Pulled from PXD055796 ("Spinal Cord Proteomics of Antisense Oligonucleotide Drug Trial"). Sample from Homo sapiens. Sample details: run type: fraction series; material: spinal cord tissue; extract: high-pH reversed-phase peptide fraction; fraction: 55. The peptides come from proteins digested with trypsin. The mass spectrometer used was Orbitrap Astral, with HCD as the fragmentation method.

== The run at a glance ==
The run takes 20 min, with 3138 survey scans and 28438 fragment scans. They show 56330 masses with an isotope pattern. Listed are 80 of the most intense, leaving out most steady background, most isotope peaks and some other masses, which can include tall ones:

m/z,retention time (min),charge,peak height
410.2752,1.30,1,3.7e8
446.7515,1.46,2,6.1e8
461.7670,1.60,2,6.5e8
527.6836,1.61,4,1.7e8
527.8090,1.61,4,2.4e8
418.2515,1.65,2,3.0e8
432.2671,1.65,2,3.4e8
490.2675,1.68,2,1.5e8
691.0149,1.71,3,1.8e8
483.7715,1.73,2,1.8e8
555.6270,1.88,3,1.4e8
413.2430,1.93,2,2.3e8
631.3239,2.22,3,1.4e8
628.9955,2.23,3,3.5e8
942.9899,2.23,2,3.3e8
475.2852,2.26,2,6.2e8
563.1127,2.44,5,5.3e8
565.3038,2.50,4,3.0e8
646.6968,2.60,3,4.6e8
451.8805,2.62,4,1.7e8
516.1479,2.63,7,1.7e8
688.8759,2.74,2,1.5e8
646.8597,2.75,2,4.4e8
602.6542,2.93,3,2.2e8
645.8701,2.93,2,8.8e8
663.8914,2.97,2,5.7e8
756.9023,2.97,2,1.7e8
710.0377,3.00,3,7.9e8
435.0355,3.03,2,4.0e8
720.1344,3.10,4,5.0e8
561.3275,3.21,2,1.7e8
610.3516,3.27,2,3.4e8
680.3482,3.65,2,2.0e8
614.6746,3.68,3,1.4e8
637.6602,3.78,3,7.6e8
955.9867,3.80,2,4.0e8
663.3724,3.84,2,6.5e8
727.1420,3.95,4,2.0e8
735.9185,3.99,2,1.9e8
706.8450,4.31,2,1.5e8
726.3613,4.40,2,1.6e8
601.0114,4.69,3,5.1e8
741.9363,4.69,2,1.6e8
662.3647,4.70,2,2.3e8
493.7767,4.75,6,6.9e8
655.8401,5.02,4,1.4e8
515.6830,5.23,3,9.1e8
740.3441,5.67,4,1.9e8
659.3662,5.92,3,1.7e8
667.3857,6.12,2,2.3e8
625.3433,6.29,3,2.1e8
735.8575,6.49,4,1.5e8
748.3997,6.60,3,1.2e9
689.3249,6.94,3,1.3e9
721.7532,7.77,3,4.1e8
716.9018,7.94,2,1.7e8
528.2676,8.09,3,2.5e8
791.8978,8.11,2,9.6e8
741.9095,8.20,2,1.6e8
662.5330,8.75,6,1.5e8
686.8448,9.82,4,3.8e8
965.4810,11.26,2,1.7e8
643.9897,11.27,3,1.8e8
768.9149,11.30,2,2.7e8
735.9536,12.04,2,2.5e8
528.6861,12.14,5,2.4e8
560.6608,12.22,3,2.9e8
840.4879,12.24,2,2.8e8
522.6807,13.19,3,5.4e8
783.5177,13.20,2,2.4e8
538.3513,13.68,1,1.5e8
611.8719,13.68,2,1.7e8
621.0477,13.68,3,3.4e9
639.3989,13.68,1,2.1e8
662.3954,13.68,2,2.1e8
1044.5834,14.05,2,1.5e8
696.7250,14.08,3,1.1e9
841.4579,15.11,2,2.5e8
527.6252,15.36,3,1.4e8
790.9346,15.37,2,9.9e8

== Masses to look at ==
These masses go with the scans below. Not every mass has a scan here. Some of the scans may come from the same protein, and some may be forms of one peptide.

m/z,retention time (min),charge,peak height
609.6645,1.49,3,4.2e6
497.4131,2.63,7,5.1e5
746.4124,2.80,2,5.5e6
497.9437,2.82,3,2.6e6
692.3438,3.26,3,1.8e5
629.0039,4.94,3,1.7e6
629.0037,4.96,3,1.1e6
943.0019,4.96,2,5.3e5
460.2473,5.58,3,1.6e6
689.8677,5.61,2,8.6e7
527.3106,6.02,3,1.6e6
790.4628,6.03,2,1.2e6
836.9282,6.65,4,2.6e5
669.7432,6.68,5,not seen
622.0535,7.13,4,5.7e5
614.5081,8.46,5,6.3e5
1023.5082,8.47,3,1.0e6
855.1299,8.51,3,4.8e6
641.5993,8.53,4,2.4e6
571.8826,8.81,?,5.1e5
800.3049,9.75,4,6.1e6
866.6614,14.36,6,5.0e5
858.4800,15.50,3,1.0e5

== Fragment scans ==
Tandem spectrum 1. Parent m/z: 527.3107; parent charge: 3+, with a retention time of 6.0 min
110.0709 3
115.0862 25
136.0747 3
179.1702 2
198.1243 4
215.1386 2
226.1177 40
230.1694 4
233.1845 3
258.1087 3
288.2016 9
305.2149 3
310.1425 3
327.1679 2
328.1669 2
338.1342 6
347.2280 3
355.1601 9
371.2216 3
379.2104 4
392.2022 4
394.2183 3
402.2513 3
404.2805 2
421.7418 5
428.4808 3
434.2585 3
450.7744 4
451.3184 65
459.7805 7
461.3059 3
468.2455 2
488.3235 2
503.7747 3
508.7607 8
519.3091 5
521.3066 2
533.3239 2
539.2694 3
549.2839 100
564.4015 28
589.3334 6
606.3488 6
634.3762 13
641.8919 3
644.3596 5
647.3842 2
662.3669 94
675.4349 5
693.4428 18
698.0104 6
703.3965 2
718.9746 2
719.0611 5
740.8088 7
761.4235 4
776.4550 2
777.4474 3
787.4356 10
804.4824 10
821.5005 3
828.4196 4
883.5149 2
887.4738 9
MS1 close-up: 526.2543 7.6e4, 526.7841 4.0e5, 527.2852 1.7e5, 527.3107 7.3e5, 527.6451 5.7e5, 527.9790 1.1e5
Peptide call: [+304.2071]-EDLPQELK[+304.2071]
How sure: 99%
Protein: Tyrosine-protein kinase Fer (FER, P16591)
Fragment matches:
mz,ion
198.12,internal PQ-28
226.12,internal PQ
258.11,internal QE
305.21,cleaved tag
347.23,y(3)^2
355.16,internal PQE
402.25,y(4)-18^2
434.26,b(1)
450.77,y(5)-18^2
451.32,y(1)
459.78,y(5)^2
468.25,internal LPQE
521.31,precursor-18^3
549.28,b(2)
564.40,y(2)
634.38,a(3)
644.36,b(3)-18
662.37,b(3)
675.43,y(3)-18
693.44,y(3)
804.48,y(4)-17
821.50,y(4)
887.47,b(5)

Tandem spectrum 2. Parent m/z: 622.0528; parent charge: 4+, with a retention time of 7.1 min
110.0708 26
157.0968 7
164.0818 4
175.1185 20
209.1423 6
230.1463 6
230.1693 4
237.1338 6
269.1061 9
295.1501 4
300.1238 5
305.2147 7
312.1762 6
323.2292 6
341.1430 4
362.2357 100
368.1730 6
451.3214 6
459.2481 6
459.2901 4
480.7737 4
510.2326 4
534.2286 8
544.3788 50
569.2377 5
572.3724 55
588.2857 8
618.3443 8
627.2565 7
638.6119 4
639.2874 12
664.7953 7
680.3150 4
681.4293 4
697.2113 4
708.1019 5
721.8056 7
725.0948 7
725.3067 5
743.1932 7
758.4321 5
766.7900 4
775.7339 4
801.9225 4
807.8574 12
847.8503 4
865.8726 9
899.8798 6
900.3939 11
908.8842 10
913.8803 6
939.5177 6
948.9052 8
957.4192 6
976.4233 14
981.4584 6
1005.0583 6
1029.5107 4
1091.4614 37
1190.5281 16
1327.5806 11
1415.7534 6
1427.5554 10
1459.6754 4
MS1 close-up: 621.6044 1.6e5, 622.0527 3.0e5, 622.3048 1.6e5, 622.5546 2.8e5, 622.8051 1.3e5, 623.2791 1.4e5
Peptide call: [+304.2071]-GPLPSN[+0.9840]GVMHVDEC[+57.0215]VEFHR
How sure: 98%
Protein: Cytoplasmic FMR1-interacting protein 1 (CYFIP1, Q7L576)
Fragment matches:
mz,ion
110.07,imm. H
157.10,internal GV
175.12,y(1)
237.13,internal HV
269.11,internal MH
295.15,y(2)-17
305.21,cleaved tag
312.18,y(2)
362.24,b(1)
368.17,internal VMH
459.25,y(3)
459.29,b(2)
544.38,a(3)
572.37,b(3)
588.29,y(4)
638.61,y(16)^3
807.86,y(13)^2
899.88,y(15)-18^2
908.88,y(15)^2
948.91,y(16)-17^2
957.42,y(16)^2
976.42,y(7)
1091.46,y(8)
1190.53,y(9)
1327.58,y(10)

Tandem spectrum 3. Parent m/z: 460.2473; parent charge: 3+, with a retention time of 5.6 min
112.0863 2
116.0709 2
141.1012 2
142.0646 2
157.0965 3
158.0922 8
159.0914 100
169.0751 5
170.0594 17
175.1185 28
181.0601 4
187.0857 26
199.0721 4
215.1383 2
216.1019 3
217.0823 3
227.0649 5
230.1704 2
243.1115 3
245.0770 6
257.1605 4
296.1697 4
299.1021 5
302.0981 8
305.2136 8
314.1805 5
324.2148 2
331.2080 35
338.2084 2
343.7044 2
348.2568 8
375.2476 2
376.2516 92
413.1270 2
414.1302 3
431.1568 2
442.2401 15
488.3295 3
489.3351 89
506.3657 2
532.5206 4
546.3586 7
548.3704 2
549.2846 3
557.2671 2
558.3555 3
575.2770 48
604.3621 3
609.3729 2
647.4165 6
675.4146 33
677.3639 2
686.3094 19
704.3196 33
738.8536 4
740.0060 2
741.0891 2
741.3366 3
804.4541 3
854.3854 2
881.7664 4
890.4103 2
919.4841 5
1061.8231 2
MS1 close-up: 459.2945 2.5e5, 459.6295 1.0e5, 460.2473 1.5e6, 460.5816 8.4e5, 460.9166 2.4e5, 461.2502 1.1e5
Peptide call: [+304.2071]-ALWEDEGVR
How sure: 99%
Protein: Guanine nucleotide-binding protein G(s) subunit alpha isoforms short (GNAS, P63092)
Fragment matches:
mz,ion
112.09,imm. R-17
157.10,internal GV
158.09,y(1)-17
159.09,imm. W
175.12,y(1)
217.08,internal ED-28
227.06,internal ED-18
245.08,internal ED
257.16,y(2)-17
302.10,internal DEG
305.21,cleaved tag
314.18,y(3)-17
331.21,y(3)
348.26,a(1)
376.25,b(1)
431.16,internal WED
442.24,y(4)-18
489.34,b(2)
557.27,y(5)-18
575.28,y(5)
647.42,a(3)
675.41,b(3)
686.31,y(6)-18
704.32,y(6)
804.45,b(4)
919.48,b(5)

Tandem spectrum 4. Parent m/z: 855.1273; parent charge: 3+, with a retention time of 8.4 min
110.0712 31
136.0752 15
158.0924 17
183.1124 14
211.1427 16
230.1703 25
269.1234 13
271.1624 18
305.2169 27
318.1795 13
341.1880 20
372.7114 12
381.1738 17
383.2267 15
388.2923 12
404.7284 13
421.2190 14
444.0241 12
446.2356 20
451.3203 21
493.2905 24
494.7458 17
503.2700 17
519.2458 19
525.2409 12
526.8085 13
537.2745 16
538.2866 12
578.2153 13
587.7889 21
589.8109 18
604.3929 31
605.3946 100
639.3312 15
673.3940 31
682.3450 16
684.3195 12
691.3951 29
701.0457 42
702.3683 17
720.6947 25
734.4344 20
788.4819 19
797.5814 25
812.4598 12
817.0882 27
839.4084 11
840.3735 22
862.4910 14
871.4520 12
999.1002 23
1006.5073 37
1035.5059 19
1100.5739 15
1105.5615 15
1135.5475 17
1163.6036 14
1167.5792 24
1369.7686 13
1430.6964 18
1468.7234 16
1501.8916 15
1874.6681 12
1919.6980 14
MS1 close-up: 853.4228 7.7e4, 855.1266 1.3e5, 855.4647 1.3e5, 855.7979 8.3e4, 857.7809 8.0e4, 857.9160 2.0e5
Peptide call: [+304.2071]-STPTAEDVTAPLVDEGAPGK[+304.2071]
How sure: 90%
Protein: Microtubule-associated protein tau (MAPT, P10636)
Fragment matches:
mz,ion
305.22,cleaved tag
383.23,internal TAPL
451.32,y(1)
493.29,b(2)
605.39,y(3)
673.39,b(4)-18
691.40,b(4)
862.49,y(6)
1006.51,b(7)
1105.56,b(8)

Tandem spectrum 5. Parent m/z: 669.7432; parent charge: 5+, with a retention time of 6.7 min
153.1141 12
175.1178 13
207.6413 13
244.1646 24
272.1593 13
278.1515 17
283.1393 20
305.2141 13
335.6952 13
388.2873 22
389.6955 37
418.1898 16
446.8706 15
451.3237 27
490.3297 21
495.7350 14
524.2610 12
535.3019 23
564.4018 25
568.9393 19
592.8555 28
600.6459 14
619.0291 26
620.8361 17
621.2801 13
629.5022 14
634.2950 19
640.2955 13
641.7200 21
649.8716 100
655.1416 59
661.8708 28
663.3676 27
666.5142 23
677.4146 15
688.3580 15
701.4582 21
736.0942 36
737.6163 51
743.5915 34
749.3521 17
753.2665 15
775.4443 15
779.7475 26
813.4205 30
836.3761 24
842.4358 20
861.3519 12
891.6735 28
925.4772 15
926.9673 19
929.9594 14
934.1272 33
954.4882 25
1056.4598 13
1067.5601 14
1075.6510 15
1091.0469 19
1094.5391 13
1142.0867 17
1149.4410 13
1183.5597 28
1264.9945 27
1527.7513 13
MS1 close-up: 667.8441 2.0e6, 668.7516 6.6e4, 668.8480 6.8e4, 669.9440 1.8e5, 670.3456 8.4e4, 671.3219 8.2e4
Peptide call: [+304.2071]-TEQDETGK[+304.2071]WNEDEDQMVHLK[+304.2071]
How sure: 90%
Protein: Dihydropyrimidine dehydrogenase [NADP(+)] (DPYD, Q12882)
Fragment matches:
mz,ion
305.21,cleaved tag
451.32,y(1)
535.30,b(2)
564.40,y(2)
663.37,b(3)
701.46,y(3)
779.75,y(14)^3
813.42,y(15)^3
842.44,b(9)^2

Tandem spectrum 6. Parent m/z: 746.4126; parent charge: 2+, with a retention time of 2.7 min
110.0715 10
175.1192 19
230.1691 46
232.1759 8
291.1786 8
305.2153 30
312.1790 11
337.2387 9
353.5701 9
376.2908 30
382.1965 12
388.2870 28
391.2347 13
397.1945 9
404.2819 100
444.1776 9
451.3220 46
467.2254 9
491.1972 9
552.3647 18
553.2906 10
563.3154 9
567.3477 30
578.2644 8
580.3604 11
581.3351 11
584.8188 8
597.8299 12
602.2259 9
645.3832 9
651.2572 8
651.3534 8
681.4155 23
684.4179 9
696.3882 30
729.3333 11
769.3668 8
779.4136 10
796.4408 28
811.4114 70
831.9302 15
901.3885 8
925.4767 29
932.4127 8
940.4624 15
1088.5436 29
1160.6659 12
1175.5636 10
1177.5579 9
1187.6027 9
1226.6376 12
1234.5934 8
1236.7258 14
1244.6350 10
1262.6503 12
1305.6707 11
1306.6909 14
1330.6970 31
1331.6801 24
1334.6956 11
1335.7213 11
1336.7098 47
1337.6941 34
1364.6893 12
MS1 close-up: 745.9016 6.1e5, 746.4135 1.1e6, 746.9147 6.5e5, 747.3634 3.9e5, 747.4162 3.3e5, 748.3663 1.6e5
Peptide call: [+304.2071]-VYEDETK[+304.2071]
How sure: 99%
Protein: Paralemmin-1 (PALM, O75781)
Fragment matches:
mz,ion
305.22,cleaved tag
376.29,a(1)
404.28,b(1)
451.32,y(1)
552.36,y(2)
567.35,b(2)
681.42,y(3)
696.39,b(3)
779.41,y(4)-17
796.44,y(4)
811.41,b(4)
925.48,y(5)
940.46,b(5)
1088.54,y(6)

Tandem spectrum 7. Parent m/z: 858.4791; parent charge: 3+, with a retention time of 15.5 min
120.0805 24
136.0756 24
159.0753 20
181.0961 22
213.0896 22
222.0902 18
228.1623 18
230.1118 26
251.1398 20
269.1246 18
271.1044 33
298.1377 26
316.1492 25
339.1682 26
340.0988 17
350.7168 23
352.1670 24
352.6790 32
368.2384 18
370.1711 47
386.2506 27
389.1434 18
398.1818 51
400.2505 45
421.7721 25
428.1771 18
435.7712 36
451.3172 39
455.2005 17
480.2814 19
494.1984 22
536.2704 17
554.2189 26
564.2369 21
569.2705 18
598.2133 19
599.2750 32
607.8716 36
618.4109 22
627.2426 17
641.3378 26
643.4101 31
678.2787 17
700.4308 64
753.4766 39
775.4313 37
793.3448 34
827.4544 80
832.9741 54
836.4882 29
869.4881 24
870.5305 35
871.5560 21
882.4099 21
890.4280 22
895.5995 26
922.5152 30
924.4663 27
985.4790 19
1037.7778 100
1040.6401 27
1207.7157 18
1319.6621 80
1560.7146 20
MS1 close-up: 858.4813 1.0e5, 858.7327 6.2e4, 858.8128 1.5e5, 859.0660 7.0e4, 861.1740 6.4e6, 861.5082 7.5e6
Peptide call: [+304.2071]-QPIGVAAVITPWNFPSAMITR
How sure: 90%
Protein: Succinate-semialdehyde dehydrogenase, mitochondrial (ALDH5A1, P51649)
Fragment matches:
mz,ion
120.08,imm. F
643.41,b(3)
700.43,b(4)
870.53,b(6)
1040.64,b(8)
1319.66,y(11)

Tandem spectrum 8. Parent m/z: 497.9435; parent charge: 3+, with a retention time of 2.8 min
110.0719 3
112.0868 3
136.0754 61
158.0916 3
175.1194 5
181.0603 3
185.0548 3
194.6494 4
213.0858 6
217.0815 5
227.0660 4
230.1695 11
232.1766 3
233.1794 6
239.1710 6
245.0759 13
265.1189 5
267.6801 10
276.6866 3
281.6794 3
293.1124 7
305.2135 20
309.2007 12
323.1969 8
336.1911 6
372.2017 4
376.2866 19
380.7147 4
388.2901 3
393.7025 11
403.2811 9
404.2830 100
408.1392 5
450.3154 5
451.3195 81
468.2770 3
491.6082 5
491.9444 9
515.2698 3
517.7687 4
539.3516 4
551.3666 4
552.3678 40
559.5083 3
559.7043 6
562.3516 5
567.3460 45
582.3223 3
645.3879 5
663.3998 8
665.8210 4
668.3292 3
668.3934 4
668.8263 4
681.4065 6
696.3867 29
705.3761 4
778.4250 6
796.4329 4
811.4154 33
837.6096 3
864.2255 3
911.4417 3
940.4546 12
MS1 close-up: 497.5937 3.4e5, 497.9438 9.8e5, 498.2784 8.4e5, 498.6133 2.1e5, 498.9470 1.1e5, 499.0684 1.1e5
Same neutral mass as scan 6, at another charge and at about the same time. Recurring here: that scan's b(2), b(3), b(4), b(5), y(1), y(2), y(3) and y(4).
Peptide call: [+304.2071]-VYEDETK[+304.2071]
How sure: 99%
Protein: Paralemmin-1 (PALM, O75781)
Fragment matches:
mz,ion
136.08,imm. Y
217.08,internal ED-28
227.07,internal ED-18
245.08,internal ED
265.12,internal YE-28
267.68,y(2)-18^2
276.69,y(2)^2
293.11,internal YE
305.21,cleaved tag
376.29,a(1)
404.28,b(1)
408.14,internal YED
451.32,y(1)
491.94,precursor-18^3
539.35,a(2)
552.37,y(2)
567.35,b(2)
663.40,y(3)-18
668.39,a(3)
681.41,y(3)
696.39,b(3)
778.43,y(4)-18
796.43,y(4)
811.42,b(4)
940.45,b(5)

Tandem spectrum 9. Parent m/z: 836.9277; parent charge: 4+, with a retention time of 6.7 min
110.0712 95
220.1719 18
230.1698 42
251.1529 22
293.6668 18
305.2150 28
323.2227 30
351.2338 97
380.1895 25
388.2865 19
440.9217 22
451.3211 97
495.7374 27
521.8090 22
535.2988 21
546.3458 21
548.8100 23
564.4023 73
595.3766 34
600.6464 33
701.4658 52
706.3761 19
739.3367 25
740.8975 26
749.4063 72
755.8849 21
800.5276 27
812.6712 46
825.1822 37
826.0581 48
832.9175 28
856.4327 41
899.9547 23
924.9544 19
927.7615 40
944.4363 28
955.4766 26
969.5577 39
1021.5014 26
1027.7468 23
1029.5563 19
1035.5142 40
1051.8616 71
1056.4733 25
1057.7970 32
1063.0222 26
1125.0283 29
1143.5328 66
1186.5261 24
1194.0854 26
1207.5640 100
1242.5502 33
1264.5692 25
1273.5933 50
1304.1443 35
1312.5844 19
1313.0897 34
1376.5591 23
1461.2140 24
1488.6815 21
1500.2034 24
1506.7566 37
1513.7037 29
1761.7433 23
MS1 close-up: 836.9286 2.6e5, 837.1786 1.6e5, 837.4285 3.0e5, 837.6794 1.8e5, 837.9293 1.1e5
Same neutral mass as scan 5, at another charge and at about the same time. Recurring here: that scan's b(2), y(1), y(2) and y(3).
Peptide call: [+304.2071]-TEQDETGK[+304.2071]WNEDEDQMVHLK[+304.2071]
How sure: 99%
Protein: Dihydropyrimidine dehydrogenase [NADP(+)] (DPYD, Q12882)
Fragment matches:
mz,ion
110.07,imm. H
305.22,cleaved tag
351.23,y(3)^2
451.32,y(1)
521.81,y(6)-17^2
535.30,b(2)
564.40,y(2)
701.47,y(3)
740.90,b(8)-17^2
749.41,b(8)^2
800.53,y(4)
856.43,y(16)^3
927.76,b(18)^3
955.48,b(11)-17^2
1021.50,b(12)^2
1143.53,b(14)^2
1207.56,b(15)^2
1264.57,b(16)-17^2
1461.21,y(19)-18^2

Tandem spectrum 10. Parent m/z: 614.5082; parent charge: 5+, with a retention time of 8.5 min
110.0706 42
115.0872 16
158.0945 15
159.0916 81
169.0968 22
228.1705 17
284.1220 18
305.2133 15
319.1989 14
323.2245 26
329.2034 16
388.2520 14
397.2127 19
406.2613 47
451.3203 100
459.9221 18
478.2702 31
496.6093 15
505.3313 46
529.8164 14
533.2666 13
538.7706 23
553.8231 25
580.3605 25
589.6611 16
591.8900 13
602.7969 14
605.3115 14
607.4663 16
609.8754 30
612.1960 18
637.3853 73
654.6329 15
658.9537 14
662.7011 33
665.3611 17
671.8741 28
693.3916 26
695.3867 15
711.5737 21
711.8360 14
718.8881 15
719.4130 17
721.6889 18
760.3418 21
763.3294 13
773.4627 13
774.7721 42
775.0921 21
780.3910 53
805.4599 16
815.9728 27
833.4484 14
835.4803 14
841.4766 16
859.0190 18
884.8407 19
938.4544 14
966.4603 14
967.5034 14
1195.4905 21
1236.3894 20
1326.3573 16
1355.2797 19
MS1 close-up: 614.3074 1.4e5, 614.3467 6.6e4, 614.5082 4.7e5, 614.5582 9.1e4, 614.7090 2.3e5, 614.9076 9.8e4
Peptide call: [+304.2071]-TVC[+57.0215]DWETGHEPFN[+0.9840]DPALRGEK[+304.2071] via the M+1 peak
How sure: 85%
Protein: Cytoplasmic FMR1-interacting protein 1 (CYFIP1, Q7L576)
Fragment matches:
mz,ion
110.07,imm. H
159.09,imm. W
284.12,internal DPA
305.21,cleaved tag
319.20,y(3)^2
406.26,b(1)
451.32,y(1)
505.33,b(2)
580.36,y(2)
637.39,y(3)
665.36,b(3)
760.34,b(10)^2
780.39,b(4)
966.46,b(5)

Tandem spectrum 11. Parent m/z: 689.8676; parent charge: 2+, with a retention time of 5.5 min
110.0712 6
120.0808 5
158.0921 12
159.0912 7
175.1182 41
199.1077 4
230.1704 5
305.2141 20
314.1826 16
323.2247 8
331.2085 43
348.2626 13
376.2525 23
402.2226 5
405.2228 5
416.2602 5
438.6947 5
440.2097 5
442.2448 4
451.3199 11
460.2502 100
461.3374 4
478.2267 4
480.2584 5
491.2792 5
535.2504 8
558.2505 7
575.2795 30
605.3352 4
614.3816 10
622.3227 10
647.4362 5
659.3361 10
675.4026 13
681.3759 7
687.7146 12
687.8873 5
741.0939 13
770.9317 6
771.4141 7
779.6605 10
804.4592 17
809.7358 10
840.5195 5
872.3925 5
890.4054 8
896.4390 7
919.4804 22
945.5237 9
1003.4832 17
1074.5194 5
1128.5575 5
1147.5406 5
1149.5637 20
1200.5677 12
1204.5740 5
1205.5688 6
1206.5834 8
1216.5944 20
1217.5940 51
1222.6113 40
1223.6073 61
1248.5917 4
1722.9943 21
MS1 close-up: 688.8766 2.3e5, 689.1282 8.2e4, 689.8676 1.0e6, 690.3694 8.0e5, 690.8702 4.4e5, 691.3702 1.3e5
The same neutral mass as scan 3, in a different charge state and at about the same time. Shared peaks include scan 3's b(1), b(3), b(4), b(5), y(1), y(3) and y(5).
Peptide call: [+304.2071]-ALWEDEGVR
How sure: 99%
Protein: Guanine nucleotide-binding protein G(s) subunit alpha isoforms short (GNAS, P63092)
Fragment matches:
mz,ion
158.09,y(1)-17
159.09,imm. W
175.12,y(1)
305.21,cleaved tag
314.18,y(3)-17
331.21,y(3)
348.26,a(1)
376.25,b(1)
442.24,y(4)-18
460.25,y(4)
461.34,a(2)
558.25,y(5)-17
575.28,y(5)
675.40,b(3)
804.46,b(4)
872.39,y(7)-18
890.41,y(7)
919.48,b(5)
1003.48,y(8)

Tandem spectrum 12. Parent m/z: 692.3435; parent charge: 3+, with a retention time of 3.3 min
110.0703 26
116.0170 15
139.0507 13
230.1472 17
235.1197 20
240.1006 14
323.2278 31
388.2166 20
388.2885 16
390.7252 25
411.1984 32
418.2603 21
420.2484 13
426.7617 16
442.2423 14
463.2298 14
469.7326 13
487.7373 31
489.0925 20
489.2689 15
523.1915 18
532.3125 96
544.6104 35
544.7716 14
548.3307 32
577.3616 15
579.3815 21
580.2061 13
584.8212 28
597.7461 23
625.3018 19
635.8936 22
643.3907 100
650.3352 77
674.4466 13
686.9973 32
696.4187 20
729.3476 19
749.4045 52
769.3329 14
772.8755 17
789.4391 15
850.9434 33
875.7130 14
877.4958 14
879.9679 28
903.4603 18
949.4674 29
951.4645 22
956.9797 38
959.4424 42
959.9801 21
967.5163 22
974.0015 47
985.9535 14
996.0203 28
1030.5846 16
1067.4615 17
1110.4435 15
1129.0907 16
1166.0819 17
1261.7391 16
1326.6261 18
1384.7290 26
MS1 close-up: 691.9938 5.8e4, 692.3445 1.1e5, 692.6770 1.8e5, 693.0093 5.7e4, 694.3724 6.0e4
Peptide call: [+304.2071]-DETVSDC[+57.0215]SPHIANIGR
How sure: 90%
Protein: F-actin-capping protein subunit beta (CAPZB, P47756)
Fragment matches:
mz,ion
110.07,imm. H
390.73,y(7)^2
442.24,y(4)-17
643.39,y(6)
650.34,b(3)
749.40,b(4)
877.50,y(8)
951.46,b(6)
1326.63,y(12)

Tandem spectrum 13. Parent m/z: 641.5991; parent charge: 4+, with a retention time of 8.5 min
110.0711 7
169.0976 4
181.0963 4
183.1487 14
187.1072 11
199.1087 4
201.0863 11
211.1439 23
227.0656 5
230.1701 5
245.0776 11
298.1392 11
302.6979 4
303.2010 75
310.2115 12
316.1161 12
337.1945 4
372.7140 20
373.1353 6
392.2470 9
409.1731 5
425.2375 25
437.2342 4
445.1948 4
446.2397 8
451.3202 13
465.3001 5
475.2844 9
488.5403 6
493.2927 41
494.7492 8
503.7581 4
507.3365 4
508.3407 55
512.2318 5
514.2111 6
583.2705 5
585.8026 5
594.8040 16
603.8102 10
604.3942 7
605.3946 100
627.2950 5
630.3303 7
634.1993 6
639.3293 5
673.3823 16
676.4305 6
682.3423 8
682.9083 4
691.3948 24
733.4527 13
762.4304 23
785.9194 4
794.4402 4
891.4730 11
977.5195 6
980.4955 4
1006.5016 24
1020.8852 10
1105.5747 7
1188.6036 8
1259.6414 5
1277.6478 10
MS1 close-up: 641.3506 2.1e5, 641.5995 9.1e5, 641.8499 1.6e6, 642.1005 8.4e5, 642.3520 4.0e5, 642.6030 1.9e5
Same neutral mass as scan 4, at another charge and at about the same time. Recurring here: that scan's b(2), b(4), b(7), b(8), y(1) and y(3).
Peptide call: [+304.2071]-STPTAEDVTAPLVDEGAPGK[+304.2071]
How sure: 99%
Protein: Microtubule-associated protein tau (MAPT, P10636)
Fragment matches:
mz,ion
169.10,internal AP
181.10,internal TP-18
183.15,internal PL-28
199.11,internal TP
201.09,internal AE
211.14,internal PL
227.07,internal ED-18
245.08,internal ED
303.20,y(3)^2
310.21,internal PLV
316.12,internal AED
373.14,internal DEGA
392.25,b(1)
425.24,internal PLVD
445.19,internal EDVT
451.32,y(1)
465.30,a(2)
475.28,b(2)-18
493.29,b(2)
508.34,y(2)
514.21,internal PTAED
605.39,y(3)
673.38,b(4)-18
676.43,y(4)
691.39,b(4)
733.45,y(5)
762.43,b(5)
891.47,b(6)
977.52,y(7)
1006.50,b(7)
1105.57,b(8)
1188.60,b(9)-18
1259.64,b(10)-18
1277.65,b(10)

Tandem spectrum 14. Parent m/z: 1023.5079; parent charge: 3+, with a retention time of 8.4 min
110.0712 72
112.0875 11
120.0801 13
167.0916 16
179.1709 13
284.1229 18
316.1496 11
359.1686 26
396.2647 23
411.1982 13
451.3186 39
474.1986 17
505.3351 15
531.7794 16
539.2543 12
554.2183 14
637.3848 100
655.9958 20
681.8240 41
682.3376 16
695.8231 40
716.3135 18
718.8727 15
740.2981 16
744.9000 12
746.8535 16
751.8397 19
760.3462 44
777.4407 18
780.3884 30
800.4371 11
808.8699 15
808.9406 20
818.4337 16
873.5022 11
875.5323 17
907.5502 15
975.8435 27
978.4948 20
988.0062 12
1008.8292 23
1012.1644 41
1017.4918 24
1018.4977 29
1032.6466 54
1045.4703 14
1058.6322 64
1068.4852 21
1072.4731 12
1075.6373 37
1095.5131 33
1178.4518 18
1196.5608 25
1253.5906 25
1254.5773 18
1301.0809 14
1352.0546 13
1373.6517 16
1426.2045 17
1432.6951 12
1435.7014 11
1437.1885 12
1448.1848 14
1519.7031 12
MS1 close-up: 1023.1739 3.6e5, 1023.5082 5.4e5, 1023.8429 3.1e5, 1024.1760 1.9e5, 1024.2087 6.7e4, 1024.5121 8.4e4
Peptide call: [+304.2071]-TVC[+57.0215]DWETGHEPFN[+0.9840]DPALRGEK[+304.2071] via the M+1 peak
How sure: 75%
Alternative assignments: [+304.2071]-TVC[+57.0215]DWETGHEPFNDPALRGEK[+304.2071] via the M+2 peak, probability 10%
The 1 Da shift has two readings: isotope or deamidation.
Protein: Cytoplasmic FMR1-interacting protein 1 (CYFIP1, Q7L576)
Fragment matches for the leading candidate:
mz,ion
110.07,imm. H
112.09,imm. R-17
120.08,imm. F
284.12,internal DPA
451.32,y(1)
474.20,internal WETG
505.34,b(2)
637.38,y(3)
695.82,b(9)^2
760.35,b(10)^2
780.39,b(4)
808.87,b(11)^2
978.49,y(15)-17^2
1017.49,precursor-17^3
1072.47,b(16)-18^2
1095.51,b(6)
1196.56,b(7)
1253.59,b(8)
1519.70,b(10)

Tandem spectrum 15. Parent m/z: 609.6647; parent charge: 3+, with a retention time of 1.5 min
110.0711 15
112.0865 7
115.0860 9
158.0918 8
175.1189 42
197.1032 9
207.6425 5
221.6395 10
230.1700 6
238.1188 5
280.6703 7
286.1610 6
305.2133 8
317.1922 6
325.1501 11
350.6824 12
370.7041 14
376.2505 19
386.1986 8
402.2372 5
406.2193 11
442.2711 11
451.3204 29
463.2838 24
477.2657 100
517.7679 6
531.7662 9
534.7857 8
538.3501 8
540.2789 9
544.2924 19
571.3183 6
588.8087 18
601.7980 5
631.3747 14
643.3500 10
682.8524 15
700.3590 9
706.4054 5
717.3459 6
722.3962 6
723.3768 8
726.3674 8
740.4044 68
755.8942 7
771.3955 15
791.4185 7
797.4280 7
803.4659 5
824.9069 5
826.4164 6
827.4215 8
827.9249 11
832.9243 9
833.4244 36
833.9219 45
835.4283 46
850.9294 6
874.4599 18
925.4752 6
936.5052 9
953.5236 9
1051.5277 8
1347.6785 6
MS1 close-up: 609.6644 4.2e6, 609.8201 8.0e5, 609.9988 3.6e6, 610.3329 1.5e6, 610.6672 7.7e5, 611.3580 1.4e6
Peptide call: [+304.2071]-ASPAQDGRPPQTAAR
How sure: 99%
Protein: Microtubule-associated protein tau (MAPT, P10636)
Fragment matches:
mz,ion
112.09,imm. R-17
158.09,y(1)-17
175.12,y(1)
305.21,cleaved tag
317.19,y(3)
370.70,y(7)^2
376.25,b(1)
463.28,b(2)
477.27,y(9)^2
534.79,y(10)^2
544.29,b(8)^2
631.37,b(4)
643.35,y(6)
682.85,y(13)^2
722.40,y(7)-18
723.38,y(7)-17
726.37,y(14)^2
740.40,y(7)
755.89,b(12)^2
791.42,b(13)^2
874.46,b(6)
936.51,y(9)-17
953.52,y(9)
1051.53,y(10)-17
1347.68,y(13)-17

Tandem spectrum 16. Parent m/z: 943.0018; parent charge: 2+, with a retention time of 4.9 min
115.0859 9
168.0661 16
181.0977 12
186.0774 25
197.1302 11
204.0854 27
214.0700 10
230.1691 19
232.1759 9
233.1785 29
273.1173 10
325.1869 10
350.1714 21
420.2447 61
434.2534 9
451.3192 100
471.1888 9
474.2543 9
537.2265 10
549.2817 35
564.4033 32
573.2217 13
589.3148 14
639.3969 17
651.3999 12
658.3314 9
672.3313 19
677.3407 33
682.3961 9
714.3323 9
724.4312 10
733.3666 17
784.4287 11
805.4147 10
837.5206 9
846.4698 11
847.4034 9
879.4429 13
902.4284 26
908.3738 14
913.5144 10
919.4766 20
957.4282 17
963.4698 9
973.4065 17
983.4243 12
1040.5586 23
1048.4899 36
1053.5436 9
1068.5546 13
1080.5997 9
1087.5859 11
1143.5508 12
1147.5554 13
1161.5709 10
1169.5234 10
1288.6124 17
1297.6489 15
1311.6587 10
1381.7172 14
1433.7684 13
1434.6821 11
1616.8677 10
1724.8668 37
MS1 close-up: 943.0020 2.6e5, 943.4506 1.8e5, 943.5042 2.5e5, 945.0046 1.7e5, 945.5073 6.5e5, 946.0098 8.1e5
Peptide call: [+304.2071]-DEQGAENLC[+57.0215]IK[+304.2071]
How sure: 99%
Protein: Phosphatidylinositol 4-kinase alpha (PI4KA, P42356)
Fragment matches:
mz,ion
420.24,b(1)
451.32,y(1)
549.28,b(2)
564.40,y(2)
677.34,b(3)
724.43,y(3)
837.52,y(4)
1048.49,b(7)
1080.60,y(6)
1143.55,b(8)-18
1161.57,b(8)
1434.68,b(10)

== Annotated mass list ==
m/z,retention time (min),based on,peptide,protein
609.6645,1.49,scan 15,[+304.2071]-ASPAQDGRPPQTAAR,MAPT
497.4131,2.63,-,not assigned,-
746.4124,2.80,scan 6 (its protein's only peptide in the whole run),[+304.2071]-VYEDETK[+304.2071],PALM (rests on one peptide)
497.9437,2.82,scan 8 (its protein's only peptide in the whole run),[+304.2071]-VYEDETK[+304.2071],PALM (rests on one peptide)
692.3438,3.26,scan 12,[+304.2071]-DETVSDC[+57.0215]SPHIANIGR,CAPZB
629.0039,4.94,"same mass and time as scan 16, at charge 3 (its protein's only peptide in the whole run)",[+304.2071]-DEQGAENLC[+57.0215]IK[+304.2071],PI4KA (rests on one peptide)
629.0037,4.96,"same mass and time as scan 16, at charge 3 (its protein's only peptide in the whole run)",[+304.2071]-DEQGAENLC[+57.0215]IK[+304.2071],PI4KA (rests on one peptide)
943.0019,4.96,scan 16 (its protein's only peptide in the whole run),[+304.2071]-DEQGAENLC[+57.0215]IK[+304.2071],PI4KA (rests on one peptide)
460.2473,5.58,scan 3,[+304.2071]-ALWEDEGVR,GNAS
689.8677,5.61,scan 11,[+304.2071]-ALWEDEGVR,GNAS
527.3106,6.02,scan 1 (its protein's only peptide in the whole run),[+304.2071]-EDLPQELK[+304.2071],FER (rests on one peptide)
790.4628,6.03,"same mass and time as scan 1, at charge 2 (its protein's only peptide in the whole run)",[+304.2071]-EDLPQELK[+304.2071],FER (rests on one peptide)
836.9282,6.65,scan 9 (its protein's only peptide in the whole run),[+304.2071]-TEQDETGK[+304.2071]WNEDEDQMVHLK[+304.2071],DPYD (rests on one peptide)
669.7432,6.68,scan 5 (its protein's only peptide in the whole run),[+304.2071]-TEQDETGK[+304.2071]WNEDEDQMVHLK[+304.2071],DPYD (rests on one peptide)
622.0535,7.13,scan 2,[+304.2071]-GPLPSN[+0.9840]GVMHVDEC[+57.0215]VEFHR,CYFIP1
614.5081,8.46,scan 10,[+304.2071]-TVC[+57.0215]DWETGHEPFN[+0.9840]DPALRGEK[+304.2071] via the M+1 peak,CYFIP1
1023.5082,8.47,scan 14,[+304.2071]-TVC[+57.0215]DWETGHEPFN[+0.9840]DPALRGEK[+304.2071] via the M+1 peak (uncertain),CYFIP1
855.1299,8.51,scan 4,[+304.2071]-STPTAEDVTAPLVDEGAPGK[+304.2071],MAPT
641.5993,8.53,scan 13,[+304.2071]-STPTAEDVTAPLVDEGAPGK[+304.2071],MAPT
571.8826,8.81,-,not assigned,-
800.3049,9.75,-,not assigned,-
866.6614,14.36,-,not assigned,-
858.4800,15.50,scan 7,[+304.2071]-QPIGVAAVITPWNFPSAMITR,ALDH5A1

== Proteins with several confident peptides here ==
- Scans 2, 10 and 14: 2 peptides of Cytoplasmic FMR1-interacting protein 1 (CYFIP1, Q7L576). These scans cover residues 517-537 and 1111-1129 of its 1253 residues.
- Scans 4, 13 and 15: 2 peptides of Microtubule-associated protein tau (MAPT, P10636). These scans cover residues 68-87 and 237-251 of its 758 residues.